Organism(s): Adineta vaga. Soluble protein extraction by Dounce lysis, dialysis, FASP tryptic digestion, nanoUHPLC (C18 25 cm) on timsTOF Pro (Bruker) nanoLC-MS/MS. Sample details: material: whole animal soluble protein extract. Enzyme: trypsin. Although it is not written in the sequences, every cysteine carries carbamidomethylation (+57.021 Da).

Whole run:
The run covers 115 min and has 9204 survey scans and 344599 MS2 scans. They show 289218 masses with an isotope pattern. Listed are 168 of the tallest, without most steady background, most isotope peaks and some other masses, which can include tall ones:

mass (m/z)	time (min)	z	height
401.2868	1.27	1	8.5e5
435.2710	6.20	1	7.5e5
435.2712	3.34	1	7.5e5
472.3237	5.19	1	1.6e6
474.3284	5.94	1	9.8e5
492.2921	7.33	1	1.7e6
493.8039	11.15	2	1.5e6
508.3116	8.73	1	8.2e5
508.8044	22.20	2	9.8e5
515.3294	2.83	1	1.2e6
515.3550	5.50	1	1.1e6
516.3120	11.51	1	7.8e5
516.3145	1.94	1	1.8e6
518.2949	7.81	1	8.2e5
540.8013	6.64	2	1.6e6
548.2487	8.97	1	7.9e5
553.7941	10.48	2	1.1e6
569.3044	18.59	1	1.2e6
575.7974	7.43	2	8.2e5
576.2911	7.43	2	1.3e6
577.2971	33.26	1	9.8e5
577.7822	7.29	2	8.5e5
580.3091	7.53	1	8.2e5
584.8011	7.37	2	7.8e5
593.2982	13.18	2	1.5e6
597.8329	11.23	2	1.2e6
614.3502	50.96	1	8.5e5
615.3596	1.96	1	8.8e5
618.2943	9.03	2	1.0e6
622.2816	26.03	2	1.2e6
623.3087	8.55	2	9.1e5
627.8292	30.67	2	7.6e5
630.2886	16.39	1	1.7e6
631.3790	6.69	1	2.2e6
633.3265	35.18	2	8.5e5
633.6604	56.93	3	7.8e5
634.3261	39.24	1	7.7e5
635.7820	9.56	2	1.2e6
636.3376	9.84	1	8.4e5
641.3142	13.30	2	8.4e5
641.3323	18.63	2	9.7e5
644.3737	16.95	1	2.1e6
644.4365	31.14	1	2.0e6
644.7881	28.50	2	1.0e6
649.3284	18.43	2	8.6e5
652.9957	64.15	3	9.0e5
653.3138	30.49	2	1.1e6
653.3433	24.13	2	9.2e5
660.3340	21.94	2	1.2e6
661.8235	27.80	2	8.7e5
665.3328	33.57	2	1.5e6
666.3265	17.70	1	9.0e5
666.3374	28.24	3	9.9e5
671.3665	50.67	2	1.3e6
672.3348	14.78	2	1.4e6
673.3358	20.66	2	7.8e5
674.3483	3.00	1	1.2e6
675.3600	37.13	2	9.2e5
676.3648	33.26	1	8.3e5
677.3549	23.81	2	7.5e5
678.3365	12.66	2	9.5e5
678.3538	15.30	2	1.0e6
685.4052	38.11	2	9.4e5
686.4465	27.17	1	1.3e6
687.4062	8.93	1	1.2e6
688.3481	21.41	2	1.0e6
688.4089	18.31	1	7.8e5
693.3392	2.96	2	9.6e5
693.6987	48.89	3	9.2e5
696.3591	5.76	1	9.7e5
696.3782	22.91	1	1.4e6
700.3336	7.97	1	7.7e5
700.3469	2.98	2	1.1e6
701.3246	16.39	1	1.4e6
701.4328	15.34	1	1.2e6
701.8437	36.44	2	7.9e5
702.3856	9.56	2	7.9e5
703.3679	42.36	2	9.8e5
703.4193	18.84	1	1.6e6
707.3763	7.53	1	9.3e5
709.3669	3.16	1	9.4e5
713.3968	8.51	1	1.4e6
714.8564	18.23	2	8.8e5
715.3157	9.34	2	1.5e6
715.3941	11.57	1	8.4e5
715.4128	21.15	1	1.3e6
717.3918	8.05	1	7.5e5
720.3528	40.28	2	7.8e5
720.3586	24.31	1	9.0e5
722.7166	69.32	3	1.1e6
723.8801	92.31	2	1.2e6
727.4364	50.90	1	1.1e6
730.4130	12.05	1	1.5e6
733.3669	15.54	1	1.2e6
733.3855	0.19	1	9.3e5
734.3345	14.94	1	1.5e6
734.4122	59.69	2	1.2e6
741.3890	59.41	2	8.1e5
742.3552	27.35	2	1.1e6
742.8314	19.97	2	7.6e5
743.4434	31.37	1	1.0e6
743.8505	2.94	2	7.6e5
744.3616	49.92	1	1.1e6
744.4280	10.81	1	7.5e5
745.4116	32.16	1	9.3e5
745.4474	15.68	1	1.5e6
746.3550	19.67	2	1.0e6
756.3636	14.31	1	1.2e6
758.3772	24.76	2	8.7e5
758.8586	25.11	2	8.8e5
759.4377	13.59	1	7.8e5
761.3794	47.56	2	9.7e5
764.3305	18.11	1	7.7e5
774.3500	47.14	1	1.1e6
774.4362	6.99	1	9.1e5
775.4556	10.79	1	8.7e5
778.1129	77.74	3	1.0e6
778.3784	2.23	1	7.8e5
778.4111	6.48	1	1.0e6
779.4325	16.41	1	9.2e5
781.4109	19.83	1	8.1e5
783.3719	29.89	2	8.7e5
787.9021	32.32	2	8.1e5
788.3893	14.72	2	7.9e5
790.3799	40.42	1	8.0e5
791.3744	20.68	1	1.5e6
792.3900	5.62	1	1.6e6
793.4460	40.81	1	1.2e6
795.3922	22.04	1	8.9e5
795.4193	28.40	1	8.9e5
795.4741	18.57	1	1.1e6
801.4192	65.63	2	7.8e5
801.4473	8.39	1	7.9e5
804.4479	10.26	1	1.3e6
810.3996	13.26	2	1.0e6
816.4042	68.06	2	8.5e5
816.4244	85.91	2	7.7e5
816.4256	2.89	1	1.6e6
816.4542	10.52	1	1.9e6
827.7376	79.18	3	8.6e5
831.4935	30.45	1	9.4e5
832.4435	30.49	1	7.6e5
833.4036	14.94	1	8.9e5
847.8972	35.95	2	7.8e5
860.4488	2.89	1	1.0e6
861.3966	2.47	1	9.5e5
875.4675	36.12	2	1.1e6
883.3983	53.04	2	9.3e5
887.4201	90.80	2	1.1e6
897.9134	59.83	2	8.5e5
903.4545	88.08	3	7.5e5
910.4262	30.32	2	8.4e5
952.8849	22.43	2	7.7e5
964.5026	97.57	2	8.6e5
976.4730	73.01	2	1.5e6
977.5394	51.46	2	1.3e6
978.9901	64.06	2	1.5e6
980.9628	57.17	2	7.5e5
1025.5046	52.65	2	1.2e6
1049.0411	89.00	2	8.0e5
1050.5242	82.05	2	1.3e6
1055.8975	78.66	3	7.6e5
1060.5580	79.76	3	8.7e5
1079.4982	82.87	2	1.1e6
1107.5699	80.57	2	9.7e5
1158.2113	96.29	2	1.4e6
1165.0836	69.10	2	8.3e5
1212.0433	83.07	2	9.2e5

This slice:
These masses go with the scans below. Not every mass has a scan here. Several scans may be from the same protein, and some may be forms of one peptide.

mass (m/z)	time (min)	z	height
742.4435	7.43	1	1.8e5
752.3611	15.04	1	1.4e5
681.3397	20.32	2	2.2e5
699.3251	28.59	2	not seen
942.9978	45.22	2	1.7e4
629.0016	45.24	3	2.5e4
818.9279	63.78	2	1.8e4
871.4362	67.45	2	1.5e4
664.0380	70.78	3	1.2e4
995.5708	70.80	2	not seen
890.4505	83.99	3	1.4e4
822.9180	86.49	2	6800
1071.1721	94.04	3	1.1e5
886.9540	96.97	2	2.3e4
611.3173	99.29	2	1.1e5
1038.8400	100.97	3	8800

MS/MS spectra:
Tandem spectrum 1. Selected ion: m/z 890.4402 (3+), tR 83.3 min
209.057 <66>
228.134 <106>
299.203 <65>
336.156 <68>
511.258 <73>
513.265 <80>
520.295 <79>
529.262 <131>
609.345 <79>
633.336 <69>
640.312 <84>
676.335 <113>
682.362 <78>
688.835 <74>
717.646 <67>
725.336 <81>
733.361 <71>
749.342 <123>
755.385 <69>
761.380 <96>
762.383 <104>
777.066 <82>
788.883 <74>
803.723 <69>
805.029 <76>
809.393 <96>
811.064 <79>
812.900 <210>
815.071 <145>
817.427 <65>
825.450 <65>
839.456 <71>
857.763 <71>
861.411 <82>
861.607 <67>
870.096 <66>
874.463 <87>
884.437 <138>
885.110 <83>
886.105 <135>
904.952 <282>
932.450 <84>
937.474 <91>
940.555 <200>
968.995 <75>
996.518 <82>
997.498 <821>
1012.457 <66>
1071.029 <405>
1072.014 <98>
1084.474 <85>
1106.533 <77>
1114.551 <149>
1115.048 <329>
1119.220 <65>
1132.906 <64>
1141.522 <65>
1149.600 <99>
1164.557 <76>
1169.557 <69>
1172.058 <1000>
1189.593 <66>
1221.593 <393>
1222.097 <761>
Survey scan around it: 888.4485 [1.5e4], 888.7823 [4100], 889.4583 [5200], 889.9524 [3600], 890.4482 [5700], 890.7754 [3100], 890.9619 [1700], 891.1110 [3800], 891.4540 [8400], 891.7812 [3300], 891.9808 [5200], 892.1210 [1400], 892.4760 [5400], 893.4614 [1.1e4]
Peak labels: nothing assigned
Top candidate: not identified

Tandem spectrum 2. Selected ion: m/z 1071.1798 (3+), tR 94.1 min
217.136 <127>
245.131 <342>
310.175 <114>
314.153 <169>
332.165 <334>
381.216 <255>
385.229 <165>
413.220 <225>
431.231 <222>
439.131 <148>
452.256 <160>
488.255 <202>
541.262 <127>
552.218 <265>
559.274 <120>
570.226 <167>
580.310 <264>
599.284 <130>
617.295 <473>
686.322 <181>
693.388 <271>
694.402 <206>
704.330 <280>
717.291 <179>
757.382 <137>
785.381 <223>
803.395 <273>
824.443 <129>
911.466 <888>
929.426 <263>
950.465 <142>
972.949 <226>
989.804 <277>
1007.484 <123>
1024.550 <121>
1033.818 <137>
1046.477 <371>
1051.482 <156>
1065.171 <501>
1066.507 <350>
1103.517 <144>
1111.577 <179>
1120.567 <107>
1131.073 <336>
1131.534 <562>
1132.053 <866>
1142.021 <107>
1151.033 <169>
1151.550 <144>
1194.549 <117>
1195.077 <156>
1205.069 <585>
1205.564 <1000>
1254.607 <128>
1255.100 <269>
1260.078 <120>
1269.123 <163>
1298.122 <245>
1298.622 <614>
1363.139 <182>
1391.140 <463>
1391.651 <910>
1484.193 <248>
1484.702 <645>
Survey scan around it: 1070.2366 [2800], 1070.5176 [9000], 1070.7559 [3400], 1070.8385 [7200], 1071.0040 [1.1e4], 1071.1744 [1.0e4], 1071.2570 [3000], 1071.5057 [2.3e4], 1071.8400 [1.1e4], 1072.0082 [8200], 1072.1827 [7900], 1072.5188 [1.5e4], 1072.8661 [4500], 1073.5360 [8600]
Peak labels: y2 +YK 310.175; y3 +A 381.216; y4 +A 452.256; y5 +Q 580.310; y6 +I 693.388; y7 +M 824.443; y8 +S 911.466; y9 +L 1024.550; y10 +S 1111.577; y17++ 929.426; y18++ +S 972.949; y19++ +F 1046.477; y21++ +GL 1131.534; y22++ +F 1205.069; y23++ +V 1254.607; y24++ +S 1298.122; y26++ +GE 1391.140; y28++ +SV 1484.193; y28+++ 989.804; b2 +LM 245.131; b3 +S 332.165; b4 +V 431.231; b5 +G 488.255; b6 +E 617.295; b7 +S 704.330; b8 +V 803.395; b9 +F 950.465; b10 +G 1007.484; b11 +L 1120.567; b22++ 1151.033; b23++ +S 1194.549; b24++ +M 1260.078; b3-H2O 314.153; b4-H2O 413.220; b6-H2O 599.284; b7-H2O 686.322; b8-H2O 785.381; b22-H2O++ 1142.021; a2 217.136; p-H2O+++ 1065.171; y22++ isotope 1205.564; y23++ isotope 1255.100; y24++ isotope 1298.622; y26++ isotope 1391.651; y28++ isotope 1484.702
Top candidate: LMSVGESVFGLFSGSKDEDDSLSMIQAAYK
Confidence: 99%

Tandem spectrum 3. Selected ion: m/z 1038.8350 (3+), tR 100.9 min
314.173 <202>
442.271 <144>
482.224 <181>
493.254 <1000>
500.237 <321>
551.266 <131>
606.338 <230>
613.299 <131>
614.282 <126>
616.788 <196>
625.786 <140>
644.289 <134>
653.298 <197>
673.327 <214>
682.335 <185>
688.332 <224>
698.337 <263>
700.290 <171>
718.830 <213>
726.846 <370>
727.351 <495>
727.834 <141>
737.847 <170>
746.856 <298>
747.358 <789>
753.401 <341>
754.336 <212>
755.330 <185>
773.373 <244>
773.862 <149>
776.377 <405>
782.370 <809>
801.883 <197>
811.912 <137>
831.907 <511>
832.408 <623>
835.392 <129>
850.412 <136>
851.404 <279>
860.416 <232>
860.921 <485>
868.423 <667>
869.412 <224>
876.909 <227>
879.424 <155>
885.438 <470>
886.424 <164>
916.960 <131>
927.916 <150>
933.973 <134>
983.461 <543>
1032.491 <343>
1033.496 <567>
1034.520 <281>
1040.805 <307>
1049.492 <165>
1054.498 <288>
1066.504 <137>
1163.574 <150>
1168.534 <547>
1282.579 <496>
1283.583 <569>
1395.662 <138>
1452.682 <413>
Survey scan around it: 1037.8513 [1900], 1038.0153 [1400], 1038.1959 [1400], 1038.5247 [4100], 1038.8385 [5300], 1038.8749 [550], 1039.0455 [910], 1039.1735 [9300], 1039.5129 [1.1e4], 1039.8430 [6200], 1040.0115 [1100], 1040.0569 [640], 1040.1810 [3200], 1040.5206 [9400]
Peak labels: y4 493.254; y5 +I 606.338; y6 +F 753.401; y7 +D 868.423; y8 +D 983.461; y9 +A 1054.498; y10 +N 1168.534; y11 +N 1282.579; y12 +I 1395.662; y12++ 698.337; y13 +G 1452.682; y13++ 726.846; y14++ +V 776.377; y15++ +A 811.912; b4 500.237; b5 +N 614.282; b8 +GTL 885.438; b9 +F 1032.491; y7-H2O 850.412; y7-NH3 851.404; y19-NH3++ 1033.496; y21-NH3++ 1163.574; b4-H2O 482.224; b6-H2O 653.298; b7-H2O 754.336; b7-NH3 755.330; int. LEA 314.173; y13++ isotope 727.351; y11 isotope 1283.583
Top candidate: EQLENGTLFSMLEAVGINNADDFINGFR
Confidence: 99%

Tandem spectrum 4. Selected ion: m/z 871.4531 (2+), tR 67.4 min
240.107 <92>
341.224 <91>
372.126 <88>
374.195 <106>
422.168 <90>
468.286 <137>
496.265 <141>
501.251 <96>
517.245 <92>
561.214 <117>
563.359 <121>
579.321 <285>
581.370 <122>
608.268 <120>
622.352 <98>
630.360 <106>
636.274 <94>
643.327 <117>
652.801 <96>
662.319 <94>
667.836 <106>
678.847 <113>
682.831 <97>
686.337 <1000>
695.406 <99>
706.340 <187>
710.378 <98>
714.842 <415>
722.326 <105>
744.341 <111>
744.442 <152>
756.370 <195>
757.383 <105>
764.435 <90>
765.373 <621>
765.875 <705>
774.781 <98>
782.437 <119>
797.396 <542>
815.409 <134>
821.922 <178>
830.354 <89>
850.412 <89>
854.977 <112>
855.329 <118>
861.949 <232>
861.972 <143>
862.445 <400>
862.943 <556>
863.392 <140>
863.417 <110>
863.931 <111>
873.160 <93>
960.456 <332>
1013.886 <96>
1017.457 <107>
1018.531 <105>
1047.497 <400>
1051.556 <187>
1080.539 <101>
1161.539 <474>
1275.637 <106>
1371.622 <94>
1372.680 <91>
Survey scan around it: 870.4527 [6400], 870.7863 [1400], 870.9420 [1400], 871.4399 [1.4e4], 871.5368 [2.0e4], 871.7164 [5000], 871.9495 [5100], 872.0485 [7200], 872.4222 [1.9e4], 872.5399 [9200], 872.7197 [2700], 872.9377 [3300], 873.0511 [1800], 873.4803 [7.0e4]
Peak labels: y4 579.321; y5 +M 710.378; y6 +S 797.396; y7 +Y 960.456; y8 +S 1047.497; y9 +N 1161.539; y11++ +PL 686.337; y12++ +G 714.842; y13++ +T 765.373; y14++ +I 821.922; b5 468.286; b6 +L 581.370; b7 +N 695.406; b8 +S 782.437; y12-NH3++ 706.340; y13-H2O++ 756.370; b6-H2O 563.359; b8-H2O 764.435; p-H2O++ 862.445; p-NH3++ 862.943; y13++ isotope 765.875
Top candidate: VITGPLNSYSMQYLR
Confidence: 99%

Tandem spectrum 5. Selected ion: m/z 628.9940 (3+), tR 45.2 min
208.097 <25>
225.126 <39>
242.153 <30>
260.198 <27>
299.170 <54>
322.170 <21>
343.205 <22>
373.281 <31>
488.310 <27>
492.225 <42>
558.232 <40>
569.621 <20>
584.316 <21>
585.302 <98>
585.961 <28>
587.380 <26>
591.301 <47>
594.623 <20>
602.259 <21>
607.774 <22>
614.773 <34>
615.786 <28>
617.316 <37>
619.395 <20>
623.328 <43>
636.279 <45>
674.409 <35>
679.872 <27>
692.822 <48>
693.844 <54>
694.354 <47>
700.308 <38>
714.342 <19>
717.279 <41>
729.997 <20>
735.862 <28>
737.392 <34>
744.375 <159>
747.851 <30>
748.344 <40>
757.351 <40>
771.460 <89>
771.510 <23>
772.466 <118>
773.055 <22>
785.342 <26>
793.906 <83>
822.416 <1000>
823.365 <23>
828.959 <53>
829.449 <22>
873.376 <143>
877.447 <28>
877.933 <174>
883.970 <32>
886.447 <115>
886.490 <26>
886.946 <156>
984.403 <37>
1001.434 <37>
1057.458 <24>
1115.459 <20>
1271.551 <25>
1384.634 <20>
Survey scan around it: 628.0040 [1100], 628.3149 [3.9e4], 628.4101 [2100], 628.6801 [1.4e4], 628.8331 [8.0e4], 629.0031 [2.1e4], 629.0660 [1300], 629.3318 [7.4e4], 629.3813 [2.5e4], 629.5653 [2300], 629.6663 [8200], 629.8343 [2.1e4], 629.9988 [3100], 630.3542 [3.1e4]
Peak labels: y2 +IK 260.198; y3 +L 373.281; y4 +D 488.310; y5 +V 587.380; y6 +S 674.409; y7 +P 771.460; y8 +D 886.490; y12++ 693.844; y13++ +T 744.375; y14++ +V 793.906; y15++ +G 822.416; y16++ +Q 886.447; y16+++ 591.301; b2 +LQ 242.153; b3 +G 299.170; y13-NH3++ 735.862; y16-H2O++ 877.447; y16-NH3++ 877.933; b2-NH3 225.126; b14-H2O++ 747.851; b14-NH3++ 748.344; p-NH3+++ 623.328; y16++ isotope 886.946
Top candidate: LQGVTNDRDDPSVDLIK
Confidence: 99%

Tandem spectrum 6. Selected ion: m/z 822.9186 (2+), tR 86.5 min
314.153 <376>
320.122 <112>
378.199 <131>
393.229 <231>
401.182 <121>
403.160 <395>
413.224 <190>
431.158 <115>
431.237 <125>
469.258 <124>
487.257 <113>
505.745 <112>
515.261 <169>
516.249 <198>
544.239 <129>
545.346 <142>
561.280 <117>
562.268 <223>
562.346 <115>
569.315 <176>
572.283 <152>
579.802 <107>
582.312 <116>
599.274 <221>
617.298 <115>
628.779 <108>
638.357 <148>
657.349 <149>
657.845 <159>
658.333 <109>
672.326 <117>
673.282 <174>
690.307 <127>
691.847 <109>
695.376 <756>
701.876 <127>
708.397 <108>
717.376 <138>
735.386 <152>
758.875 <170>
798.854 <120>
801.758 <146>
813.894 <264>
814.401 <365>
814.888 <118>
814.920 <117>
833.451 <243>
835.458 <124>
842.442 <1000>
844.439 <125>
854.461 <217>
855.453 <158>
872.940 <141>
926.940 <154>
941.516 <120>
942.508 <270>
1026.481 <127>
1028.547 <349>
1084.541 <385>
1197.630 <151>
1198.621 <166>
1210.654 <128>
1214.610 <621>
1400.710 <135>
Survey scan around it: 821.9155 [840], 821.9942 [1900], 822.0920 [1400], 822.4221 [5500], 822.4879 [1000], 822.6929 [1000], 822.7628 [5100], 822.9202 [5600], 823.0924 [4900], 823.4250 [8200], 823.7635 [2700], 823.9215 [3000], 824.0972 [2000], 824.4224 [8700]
Peak labels: y4 378.199; y6 +LF 638.357; y7 +G 695.376; y8 +F 842.442; y9 +V 941.516; y10 +S 1028.547; y12 +GE 1214.610; y13++ +V 657.349; y14 +S 1400.710; b4 431.237; b6 +GE 617.298; y14-H2O++ 691.847; b3-H2O 314.153; b4-H2O 413.224; p-NH3++ 814.401
Top candidate: LMSVGESVFGLFSGSK
Confidence: 99%

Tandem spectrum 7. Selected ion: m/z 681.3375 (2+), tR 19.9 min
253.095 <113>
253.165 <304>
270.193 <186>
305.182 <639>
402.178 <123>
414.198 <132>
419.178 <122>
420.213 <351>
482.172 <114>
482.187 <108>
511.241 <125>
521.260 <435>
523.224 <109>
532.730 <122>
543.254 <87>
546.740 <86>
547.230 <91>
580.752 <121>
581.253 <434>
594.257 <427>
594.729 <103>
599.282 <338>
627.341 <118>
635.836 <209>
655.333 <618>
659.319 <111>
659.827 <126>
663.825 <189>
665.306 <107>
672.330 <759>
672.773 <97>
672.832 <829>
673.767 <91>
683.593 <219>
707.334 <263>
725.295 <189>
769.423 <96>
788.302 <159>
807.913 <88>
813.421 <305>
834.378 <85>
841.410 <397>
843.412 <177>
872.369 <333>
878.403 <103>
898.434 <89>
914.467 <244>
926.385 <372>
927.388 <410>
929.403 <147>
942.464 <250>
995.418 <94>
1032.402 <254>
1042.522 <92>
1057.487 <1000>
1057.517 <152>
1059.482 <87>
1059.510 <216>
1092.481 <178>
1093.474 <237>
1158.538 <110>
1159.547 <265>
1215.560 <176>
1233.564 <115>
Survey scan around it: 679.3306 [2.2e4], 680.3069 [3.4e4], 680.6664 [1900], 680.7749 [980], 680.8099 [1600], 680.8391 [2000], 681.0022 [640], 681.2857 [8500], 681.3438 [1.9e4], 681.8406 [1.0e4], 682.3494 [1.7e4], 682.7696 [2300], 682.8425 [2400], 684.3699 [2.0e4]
Peak labels: y3 +TGK 305.182; y4 +D 420.213; y5 +T 521.260; y6 +W 707.334; y8 +CQ 995.418; y9 +P 1092.481; y9++ 546.740; b2 +LR 270.193; b5 +PCQ 655.333; b6 +W 841.410; b7 +T 942.464; b8 +D 1057.487; b9 +T 1158.538; b10 +G 1215.560; b2-NH3 253.165; b10-H2O++ 599.282; a5 627.341; a6 813.421; a7 914.467; p-H2O++ 672.330; p-NH3++ 672.832; int. PCQWTD 788.302
Top candidate: LRPCQWTDTGK
Confidence: 99%

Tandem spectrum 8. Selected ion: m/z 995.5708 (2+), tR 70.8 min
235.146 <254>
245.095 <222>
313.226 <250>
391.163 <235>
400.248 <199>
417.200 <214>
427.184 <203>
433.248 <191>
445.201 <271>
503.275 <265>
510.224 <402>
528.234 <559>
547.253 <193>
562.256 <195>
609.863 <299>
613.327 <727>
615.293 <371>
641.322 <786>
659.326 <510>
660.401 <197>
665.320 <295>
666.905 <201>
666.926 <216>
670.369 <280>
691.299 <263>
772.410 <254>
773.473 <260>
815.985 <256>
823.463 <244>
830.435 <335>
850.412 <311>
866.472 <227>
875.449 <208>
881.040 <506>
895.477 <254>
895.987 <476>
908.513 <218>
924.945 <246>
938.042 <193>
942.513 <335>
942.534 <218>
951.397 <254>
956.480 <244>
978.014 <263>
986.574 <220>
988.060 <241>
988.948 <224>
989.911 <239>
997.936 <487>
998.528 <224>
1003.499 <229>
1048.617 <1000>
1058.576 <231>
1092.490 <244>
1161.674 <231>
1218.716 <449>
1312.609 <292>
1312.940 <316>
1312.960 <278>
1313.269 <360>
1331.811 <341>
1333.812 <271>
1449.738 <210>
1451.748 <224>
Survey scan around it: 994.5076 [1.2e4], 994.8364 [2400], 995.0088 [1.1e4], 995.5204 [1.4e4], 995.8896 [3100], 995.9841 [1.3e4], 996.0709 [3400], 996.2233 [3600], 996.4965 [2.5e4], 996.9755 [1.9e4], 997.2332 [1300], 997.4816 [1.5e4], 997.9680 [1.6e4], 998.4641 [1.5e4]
Peak labels: y5 613.327; y7 +PI 823.463; y9 +PK 1048.617; y11 +GL 1218.716; y11++ 609.863; y12 +I 1331.811; y14++ +TL 773.473; y17++ +DLT 938.042; b4 445.201; b6 +TL 659.326; b7 +I 772.410; b9 +GL 942.513; b4-H2O 427.184; b5-H2O 528.234; b6-H2O 641.322; a4 417.200; p-H2O++ 986.574
Top candidate: DDLTTLIGLPKPIHESIK
Confidence: 90%

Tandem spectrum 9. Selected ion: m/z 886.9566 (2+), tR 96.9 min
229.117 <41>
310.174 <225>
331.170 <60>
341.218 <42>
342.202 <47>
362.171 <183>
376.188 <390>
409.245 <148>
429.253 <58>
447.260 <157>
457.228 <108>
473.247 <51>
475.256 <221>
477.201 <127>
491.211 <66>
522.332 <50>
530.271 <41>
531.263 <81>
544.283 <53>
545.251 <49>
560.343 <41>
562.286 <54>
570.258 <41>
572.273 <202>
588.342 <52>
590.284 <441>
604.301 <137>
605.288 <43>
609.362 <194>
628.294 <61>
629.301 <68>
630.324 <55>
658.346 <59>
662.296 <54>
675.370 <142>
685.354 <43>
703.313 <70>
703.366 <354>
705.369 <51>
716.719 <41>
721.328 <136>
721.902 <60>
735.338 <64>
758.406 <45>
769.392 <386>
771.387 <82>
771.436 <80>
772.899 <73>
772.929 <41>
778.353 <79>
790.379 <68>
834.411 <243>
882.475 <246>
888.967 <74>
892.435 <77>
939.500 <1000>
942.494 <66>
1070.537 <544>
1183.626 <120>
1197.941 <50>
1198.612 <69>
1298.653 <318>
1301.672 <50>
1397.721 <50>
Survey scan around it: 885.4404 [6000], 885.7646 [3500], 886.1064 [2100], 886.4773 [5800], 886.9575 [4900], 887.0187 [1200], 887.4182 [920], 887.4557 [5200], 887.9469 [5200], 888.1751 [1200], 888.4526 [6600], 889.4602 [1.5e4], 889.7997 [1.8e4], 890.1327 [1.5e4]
Peak labels: y2 +YK 310.174; y3 +V 409.245; y4 +I 522.332; y5 +S 609.362; y6 +C 769.392; y7 +L 882.475; y8 +G 939.500; y9 +M 1070.537; y10 +L 1183.626; y11 +D 1298.653; y12 +V 1397.721; y13++ +F 772.899; b2 +LD 229.117; b3 +F 376.188; b4 +V 475.256; b5 +D 590.284; b6 +L 703.366; b7 +M 834.411; b5-H2O 572.273; b6-H2O 685.354; a4 447.260; a5 562.286; a6 675.370; int. DFV 362.171; int. DFVD 477.201
Top candidate: LDFVDLMGLCSIVYK
Confidence: 99%

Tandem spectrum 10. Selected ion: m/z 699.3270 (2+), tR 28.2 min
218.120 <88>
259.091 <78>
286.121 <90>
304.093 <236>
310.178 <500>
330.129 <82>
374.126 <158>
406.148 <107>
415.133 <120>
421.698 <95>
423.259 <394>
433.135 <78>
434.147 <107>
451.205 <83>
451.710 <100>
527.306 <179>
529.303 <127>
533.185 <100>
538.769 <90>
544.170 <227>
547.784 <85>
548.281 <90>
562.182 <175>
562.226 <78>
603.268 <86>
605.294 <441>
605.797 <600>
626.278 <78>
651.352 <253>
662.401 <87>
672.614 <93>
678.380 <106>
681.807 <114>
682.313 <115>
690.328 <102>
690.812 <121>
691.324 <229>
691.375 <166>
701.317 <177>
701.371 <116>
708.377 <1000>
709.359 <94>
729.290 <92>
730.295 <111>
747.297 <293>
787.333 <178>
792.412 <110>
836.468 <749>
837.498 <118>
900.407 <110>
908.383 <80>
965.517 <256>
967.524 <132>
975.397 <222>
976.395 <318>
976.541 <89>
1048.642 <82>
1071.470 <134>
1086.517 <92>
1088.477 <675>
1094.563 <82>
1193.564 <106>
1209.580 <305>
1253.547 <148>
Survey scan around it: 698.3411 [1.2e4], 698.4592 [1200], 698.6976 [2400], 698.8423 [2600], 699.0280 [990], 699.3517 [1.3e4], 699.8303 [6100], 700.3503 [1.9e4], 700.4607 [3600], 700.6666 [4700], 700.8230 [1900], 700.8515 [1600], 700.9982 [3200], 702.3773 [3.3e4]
Peak labels: nothing assigned
Top candidate: no reliable match

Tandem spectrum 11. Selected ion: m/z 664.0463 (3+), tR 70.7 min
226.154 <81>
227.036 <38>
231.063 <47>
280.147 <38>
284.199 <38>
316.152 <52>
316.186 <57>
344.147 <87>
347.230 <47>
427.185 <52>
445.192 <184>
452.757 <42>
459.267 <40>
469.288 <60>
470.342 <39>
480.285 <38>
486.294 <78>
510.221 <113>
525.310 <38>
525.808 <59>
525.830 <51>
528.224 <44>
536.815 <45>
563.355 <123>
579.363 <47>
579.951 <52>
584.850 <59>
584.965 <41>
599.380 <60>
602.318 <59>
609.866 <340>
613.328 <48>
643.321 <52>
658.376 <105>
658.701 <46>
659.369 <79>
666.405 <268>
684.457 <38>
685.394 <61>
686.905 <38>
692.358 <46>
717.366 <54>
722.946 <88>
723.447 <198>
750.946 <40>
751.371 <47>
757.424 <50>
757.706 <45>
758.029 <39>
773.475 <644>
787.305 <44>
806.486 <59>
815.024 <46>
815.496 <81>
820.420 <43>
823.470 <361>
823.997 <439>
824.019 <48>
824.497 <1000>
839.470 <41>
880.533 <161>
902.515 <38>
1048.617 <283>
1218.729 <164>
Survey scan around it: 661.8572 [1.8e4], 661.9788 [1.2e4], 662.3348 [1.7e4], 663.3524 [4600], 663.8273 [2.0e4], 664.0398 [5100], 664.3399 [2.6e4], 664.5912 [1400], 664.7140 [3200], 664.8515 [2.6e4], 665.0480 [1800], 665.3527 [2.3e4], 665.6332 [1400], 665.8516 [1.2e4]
Same neutral mass as scan 8, in a different charge state and at about the same time. The peaks in common include that scan's b4, y5, y7, y9, y11, y11++ and y14++.
Peak labels: y3 +SIK 347.230; y5 +HE 613.328; y7 +PI 823.470; y9 +PK 1048.617; y11 +GL 1218.729; y11++ 609.866; y12++ +I 666.405; y13++ +L 722.946; y14++ +T 773.475; y15++ +T 823.997; y16++ +L 880.533; b2 +DD 231.063; b3 +L 344.147; b4 +T 445.192; y15-NH3++ 815.496; b4-H2O 427.185; b5-H2O 528.224; a3 316.152; p-NH3+++ 658.376; int. PK 226.154; int. LIG 284.199; int. LTT 316.186
Top candidate: DDLTTLIGLPKPIHESIK
Confidence: 99%

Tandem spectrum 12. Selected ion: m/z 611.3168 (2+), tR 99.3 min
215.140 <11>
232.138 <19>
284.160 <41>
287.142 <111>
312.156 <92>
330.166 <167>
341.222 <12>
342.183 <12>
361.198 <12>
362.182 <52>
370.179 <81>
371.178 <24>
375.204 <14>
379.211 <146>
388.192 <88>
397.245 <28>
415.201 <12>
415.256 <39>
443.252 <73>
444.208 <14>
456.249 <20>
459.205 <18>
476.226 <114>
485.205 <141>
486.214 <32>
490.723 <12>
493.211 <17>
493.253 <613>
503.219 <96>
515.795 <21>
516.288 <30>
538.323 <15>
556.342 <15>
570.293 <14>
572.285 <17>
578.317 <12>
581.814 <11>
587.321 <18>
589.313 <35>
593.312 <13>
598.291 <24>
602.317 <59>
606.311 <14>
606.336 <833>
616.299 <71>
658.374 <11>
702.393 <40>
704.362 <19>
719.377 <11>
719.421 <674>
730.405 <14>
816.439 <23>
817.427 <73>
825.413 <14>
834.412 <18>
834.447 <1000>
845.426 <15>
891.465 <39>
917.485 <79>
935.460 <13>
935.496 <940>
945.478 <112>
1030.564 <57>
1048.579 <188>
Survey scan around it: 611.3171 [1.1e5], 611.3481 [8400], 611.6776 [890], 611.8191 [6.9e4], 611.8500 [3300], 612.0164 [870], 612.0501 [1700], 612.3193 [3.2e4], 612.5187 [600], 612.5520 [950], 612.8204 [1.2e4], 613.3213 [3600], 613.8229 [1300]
Peak labels: y2 +GR 232.138; y3 +F 379.211; y4 +N 493.253; y5 +L 606.336; y6 +L 719.421; y7 +D 834.447; y8 +T 935.496; y9 +L 1048.579; b2 +(+42.01)-ML 287.142; b3 +T 388.192; b4 +D 503.219; b5 +L 616.299; y3-H2O 361.198; y3-NH3 362.182; y4-NH3 476.226; y5-NH3 589.313; y6-NH3 702.393; y7-H2O 816.439; y7-NH3 817.427; y8-H2O 917.485; y9-H2O 1030.564; y9-H2O++ 515.795; y9-NH3++ 516.288; b3-H2O 370.179; b4-H2O 485.205; b5-H2O 598.291; b7-H2O 825.413; p-H2O++ 602.317; int. LT 215.140; int. LTD-H2O 312.156; int. LTD 330.166; int. LNF 375.204; int. LTDL 443.252; int. DLLN 456.249
Top candidate: (+42.01)-MLTDLLNFGR
Confidence: 99%

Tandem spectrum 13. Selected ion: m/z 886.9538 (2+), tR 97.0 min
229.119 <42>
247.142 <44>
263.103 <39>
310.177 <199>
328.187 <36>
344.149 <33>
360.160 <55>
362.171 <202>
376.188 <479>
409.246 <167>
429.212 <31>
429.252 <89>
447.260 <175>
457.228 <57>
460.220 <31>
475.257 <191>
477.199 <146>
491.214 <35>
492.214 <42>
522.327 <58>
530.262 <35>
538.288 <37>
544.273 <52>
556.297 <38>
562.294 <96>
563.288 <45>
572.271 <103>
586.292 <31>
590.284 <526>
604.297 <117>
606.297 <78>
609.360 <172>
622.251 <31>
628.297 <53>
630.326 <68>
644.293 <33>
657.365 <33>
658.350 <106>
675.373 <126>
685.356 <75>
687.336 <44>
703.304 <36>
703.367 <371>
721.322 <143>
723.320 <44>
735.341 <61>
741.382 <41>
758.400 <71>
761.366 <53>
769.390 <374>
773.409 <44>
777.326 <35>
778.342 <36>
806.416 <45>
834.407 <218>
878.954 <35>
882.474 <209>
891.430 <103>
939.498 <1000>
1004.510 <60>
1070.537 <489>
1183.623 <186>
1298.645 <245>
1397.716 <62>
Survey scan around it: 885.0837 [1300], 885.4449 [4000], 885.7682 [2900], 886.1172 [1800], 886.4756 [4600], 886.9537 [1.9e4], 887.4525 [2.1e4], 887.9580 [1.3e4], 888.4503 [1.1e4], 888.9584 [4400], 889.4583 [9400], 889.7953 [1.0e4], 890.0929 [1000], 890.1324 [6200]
Same precursor as scan 9 and at about the same time. Recurring here: that scan's y5, y6, y7, y8, y9, y10, y11 and y12.
Peak labels: y2 +YK 310.177; y3 +V 409.246; y4 +I 522.327; y5 +S 609.360; y6 +C 769.390; y7 +L 882.474; y8 +G 939.498; y9 +M 1070.537; y10 +L 1183.623; y11 +D 1298.645; y12 +V 1397.716; b2 +LD 229.119; b3 +F 376.188; b4 +V 475.257; b5 +D 590.284; b6 +L 703.367; b7 +M 834.407; b8 +G 891.430; b9 +L 1004.510; b5-H2O 572.271; b6-H2O 685.356; a4 447.260; a6 675.373; a7 806.416; int. FV 247.142; int. DF 263.103; int. VDL 328.187; int. DLM 360.160; int. DFV 362.171; int. CSIV 460.220; int. DFVD 477.199
Top candidate: LDFVDLMGLCSIVYK
Confidence: 99%

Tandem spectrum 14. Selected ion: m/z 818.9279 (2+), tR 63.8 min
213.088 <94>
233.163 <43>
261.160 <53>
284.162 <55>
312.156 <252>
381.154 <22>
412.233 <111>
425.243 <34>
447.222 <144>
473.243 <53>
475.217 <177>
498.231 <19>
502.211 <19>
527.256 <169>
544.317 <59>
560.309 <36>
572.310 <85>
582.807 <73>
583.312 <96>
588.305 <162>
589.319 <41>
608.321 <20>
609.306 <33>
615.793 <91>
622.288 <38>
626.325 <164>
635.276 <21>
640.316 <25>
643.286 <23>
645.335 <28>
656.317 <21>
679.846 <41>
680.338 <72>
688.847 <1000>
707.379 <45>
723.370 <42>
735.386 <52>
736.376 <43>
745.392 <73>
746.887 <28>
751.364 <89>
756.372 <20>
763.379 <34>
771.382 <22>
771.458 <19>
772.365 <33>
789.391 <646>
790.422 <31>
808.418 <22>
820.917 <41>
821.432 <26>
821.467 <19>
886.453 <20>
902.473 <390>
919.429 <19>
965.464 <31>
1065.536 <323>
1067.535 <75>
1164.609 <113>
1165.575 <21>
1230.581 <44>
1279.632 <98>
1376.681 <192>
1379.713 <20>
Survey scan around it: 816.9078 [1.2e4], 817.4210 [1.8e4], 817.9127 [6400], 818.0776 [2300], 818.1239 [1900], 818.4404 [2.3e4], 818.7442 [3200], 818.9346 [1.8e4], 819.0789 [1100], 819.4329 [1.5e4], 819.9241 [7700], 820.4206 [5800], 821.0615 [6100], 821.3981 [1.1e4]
Peak labels: y3 +HQK 412.233; y4 +D 527.256; y5 +V 626.325; y6 +Y 789.391; y7 +I 902.473; y8 +Y 1065.536; y9 +V 1164.609; y9++ 582.807; y10 +D 1279.632; y10++ 640.316; y11 +P 1376.681; y11++ 688.847; y12++ +L 745.392; b2 +FL 261.160; b4 +PD 473.243; b5 +V 572.310; y5-H2O 608.321; y5-NH3 609.306; y6-H2O 771.382; y6-NH3 772.365; y11-H2O++ 679.846; y11-NH3++ 680.338; y12-H2O++ 736.376; a2 233.163; a5 544.317; int. PD 213.088; int. PDV 312.156; int. DHQ 381.154; int. LPDV 425.243; int. PDVY 475.217; int. PDVYI 588.305; int. PDVYIY 751.364; y9++ isotope 583.312
Top candidate: FLPDVYIYVDHQK
Confidence: 99%

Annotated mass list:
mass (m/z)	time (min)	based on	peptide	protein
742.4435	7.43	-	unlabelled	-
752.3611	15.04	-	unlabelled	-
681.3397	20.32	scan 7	LRPCQWTDTGK	RNA 3'-terminal phosphate cyclase-like protein (A0A814KEB4)
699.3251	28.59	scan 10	unlabelled	-
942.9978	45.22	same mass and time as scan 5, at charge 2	LQGVTNDRDDPSVDLIK	RNA 3'-terminal phosphate cyclase-like protein (A0A814KEB4)
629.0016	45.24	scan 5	LQGVTNDRDDPSVDLIK	RNA 3'-terminal phosphate cyclase-like protein (A0A814KEB4)
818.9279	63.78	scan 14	FLPDVYIYVDHQK	RNA 3'-terminal phosphate cyclase-like protein (A0A814KEB4)
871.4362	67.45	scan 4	VITGPLNSYSMQYLR	a variant or close relative of RNA 3'-terminal phosphate cyclase-like protein (A0A814KEB4)
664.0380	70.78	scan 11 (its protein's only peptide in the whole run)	DDLTTLIGLPKPIHESIK	Uncharacterized protein (A0A814NUB6) (rests on one peptide)
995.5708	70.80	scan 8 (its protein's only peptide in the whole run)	DDLTTLIGLPKPIHESIK	Uncharacterized protein (A0A814NUB6) (rests on one peptide)
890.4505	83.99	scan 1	unlabelled	-
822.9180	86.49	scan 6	LMSVGESVFGLFSGSK	EF-hand domain-containing protein (A0A815TZM5)
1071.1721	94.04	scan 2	LMSVGESVFGLFSGSKDEDDSLSMIQAAYK	EF-hand domain-containing protein (A0A815TZM5)
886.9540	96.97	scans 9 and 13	LDFVDLMGLCSIVYK	EF-hand domain-containing protein (A0A815TZM5)
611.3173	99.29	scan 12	(+42.01)-MLTDLLNFGR	EF-hand domain-containing protein (A0A815TZM5)
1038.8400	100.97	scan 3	EQLENGTLFSMLEAVGINNADDFINGFR	EF-hand domain-containing protein (A0A815TZM5)

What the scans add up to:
- Scans 2, 3, 6, 9, 12 and 13: 5 peptides of EF-hand domain-containing protein (EDS130_LOCUS43420, A0A815TZM5, Adineta ricciae). These scans cover residues 1-38, 54-83 and 168-182 of its 198 residues.
- Scans 4, 5, 7 and 14: 4 peptides of RNA 3'-terminal phosphate cyclase-like protein (EDS130_LOCUS17292, A0A814KEB4, Adineta ricciae) or of its close relatives.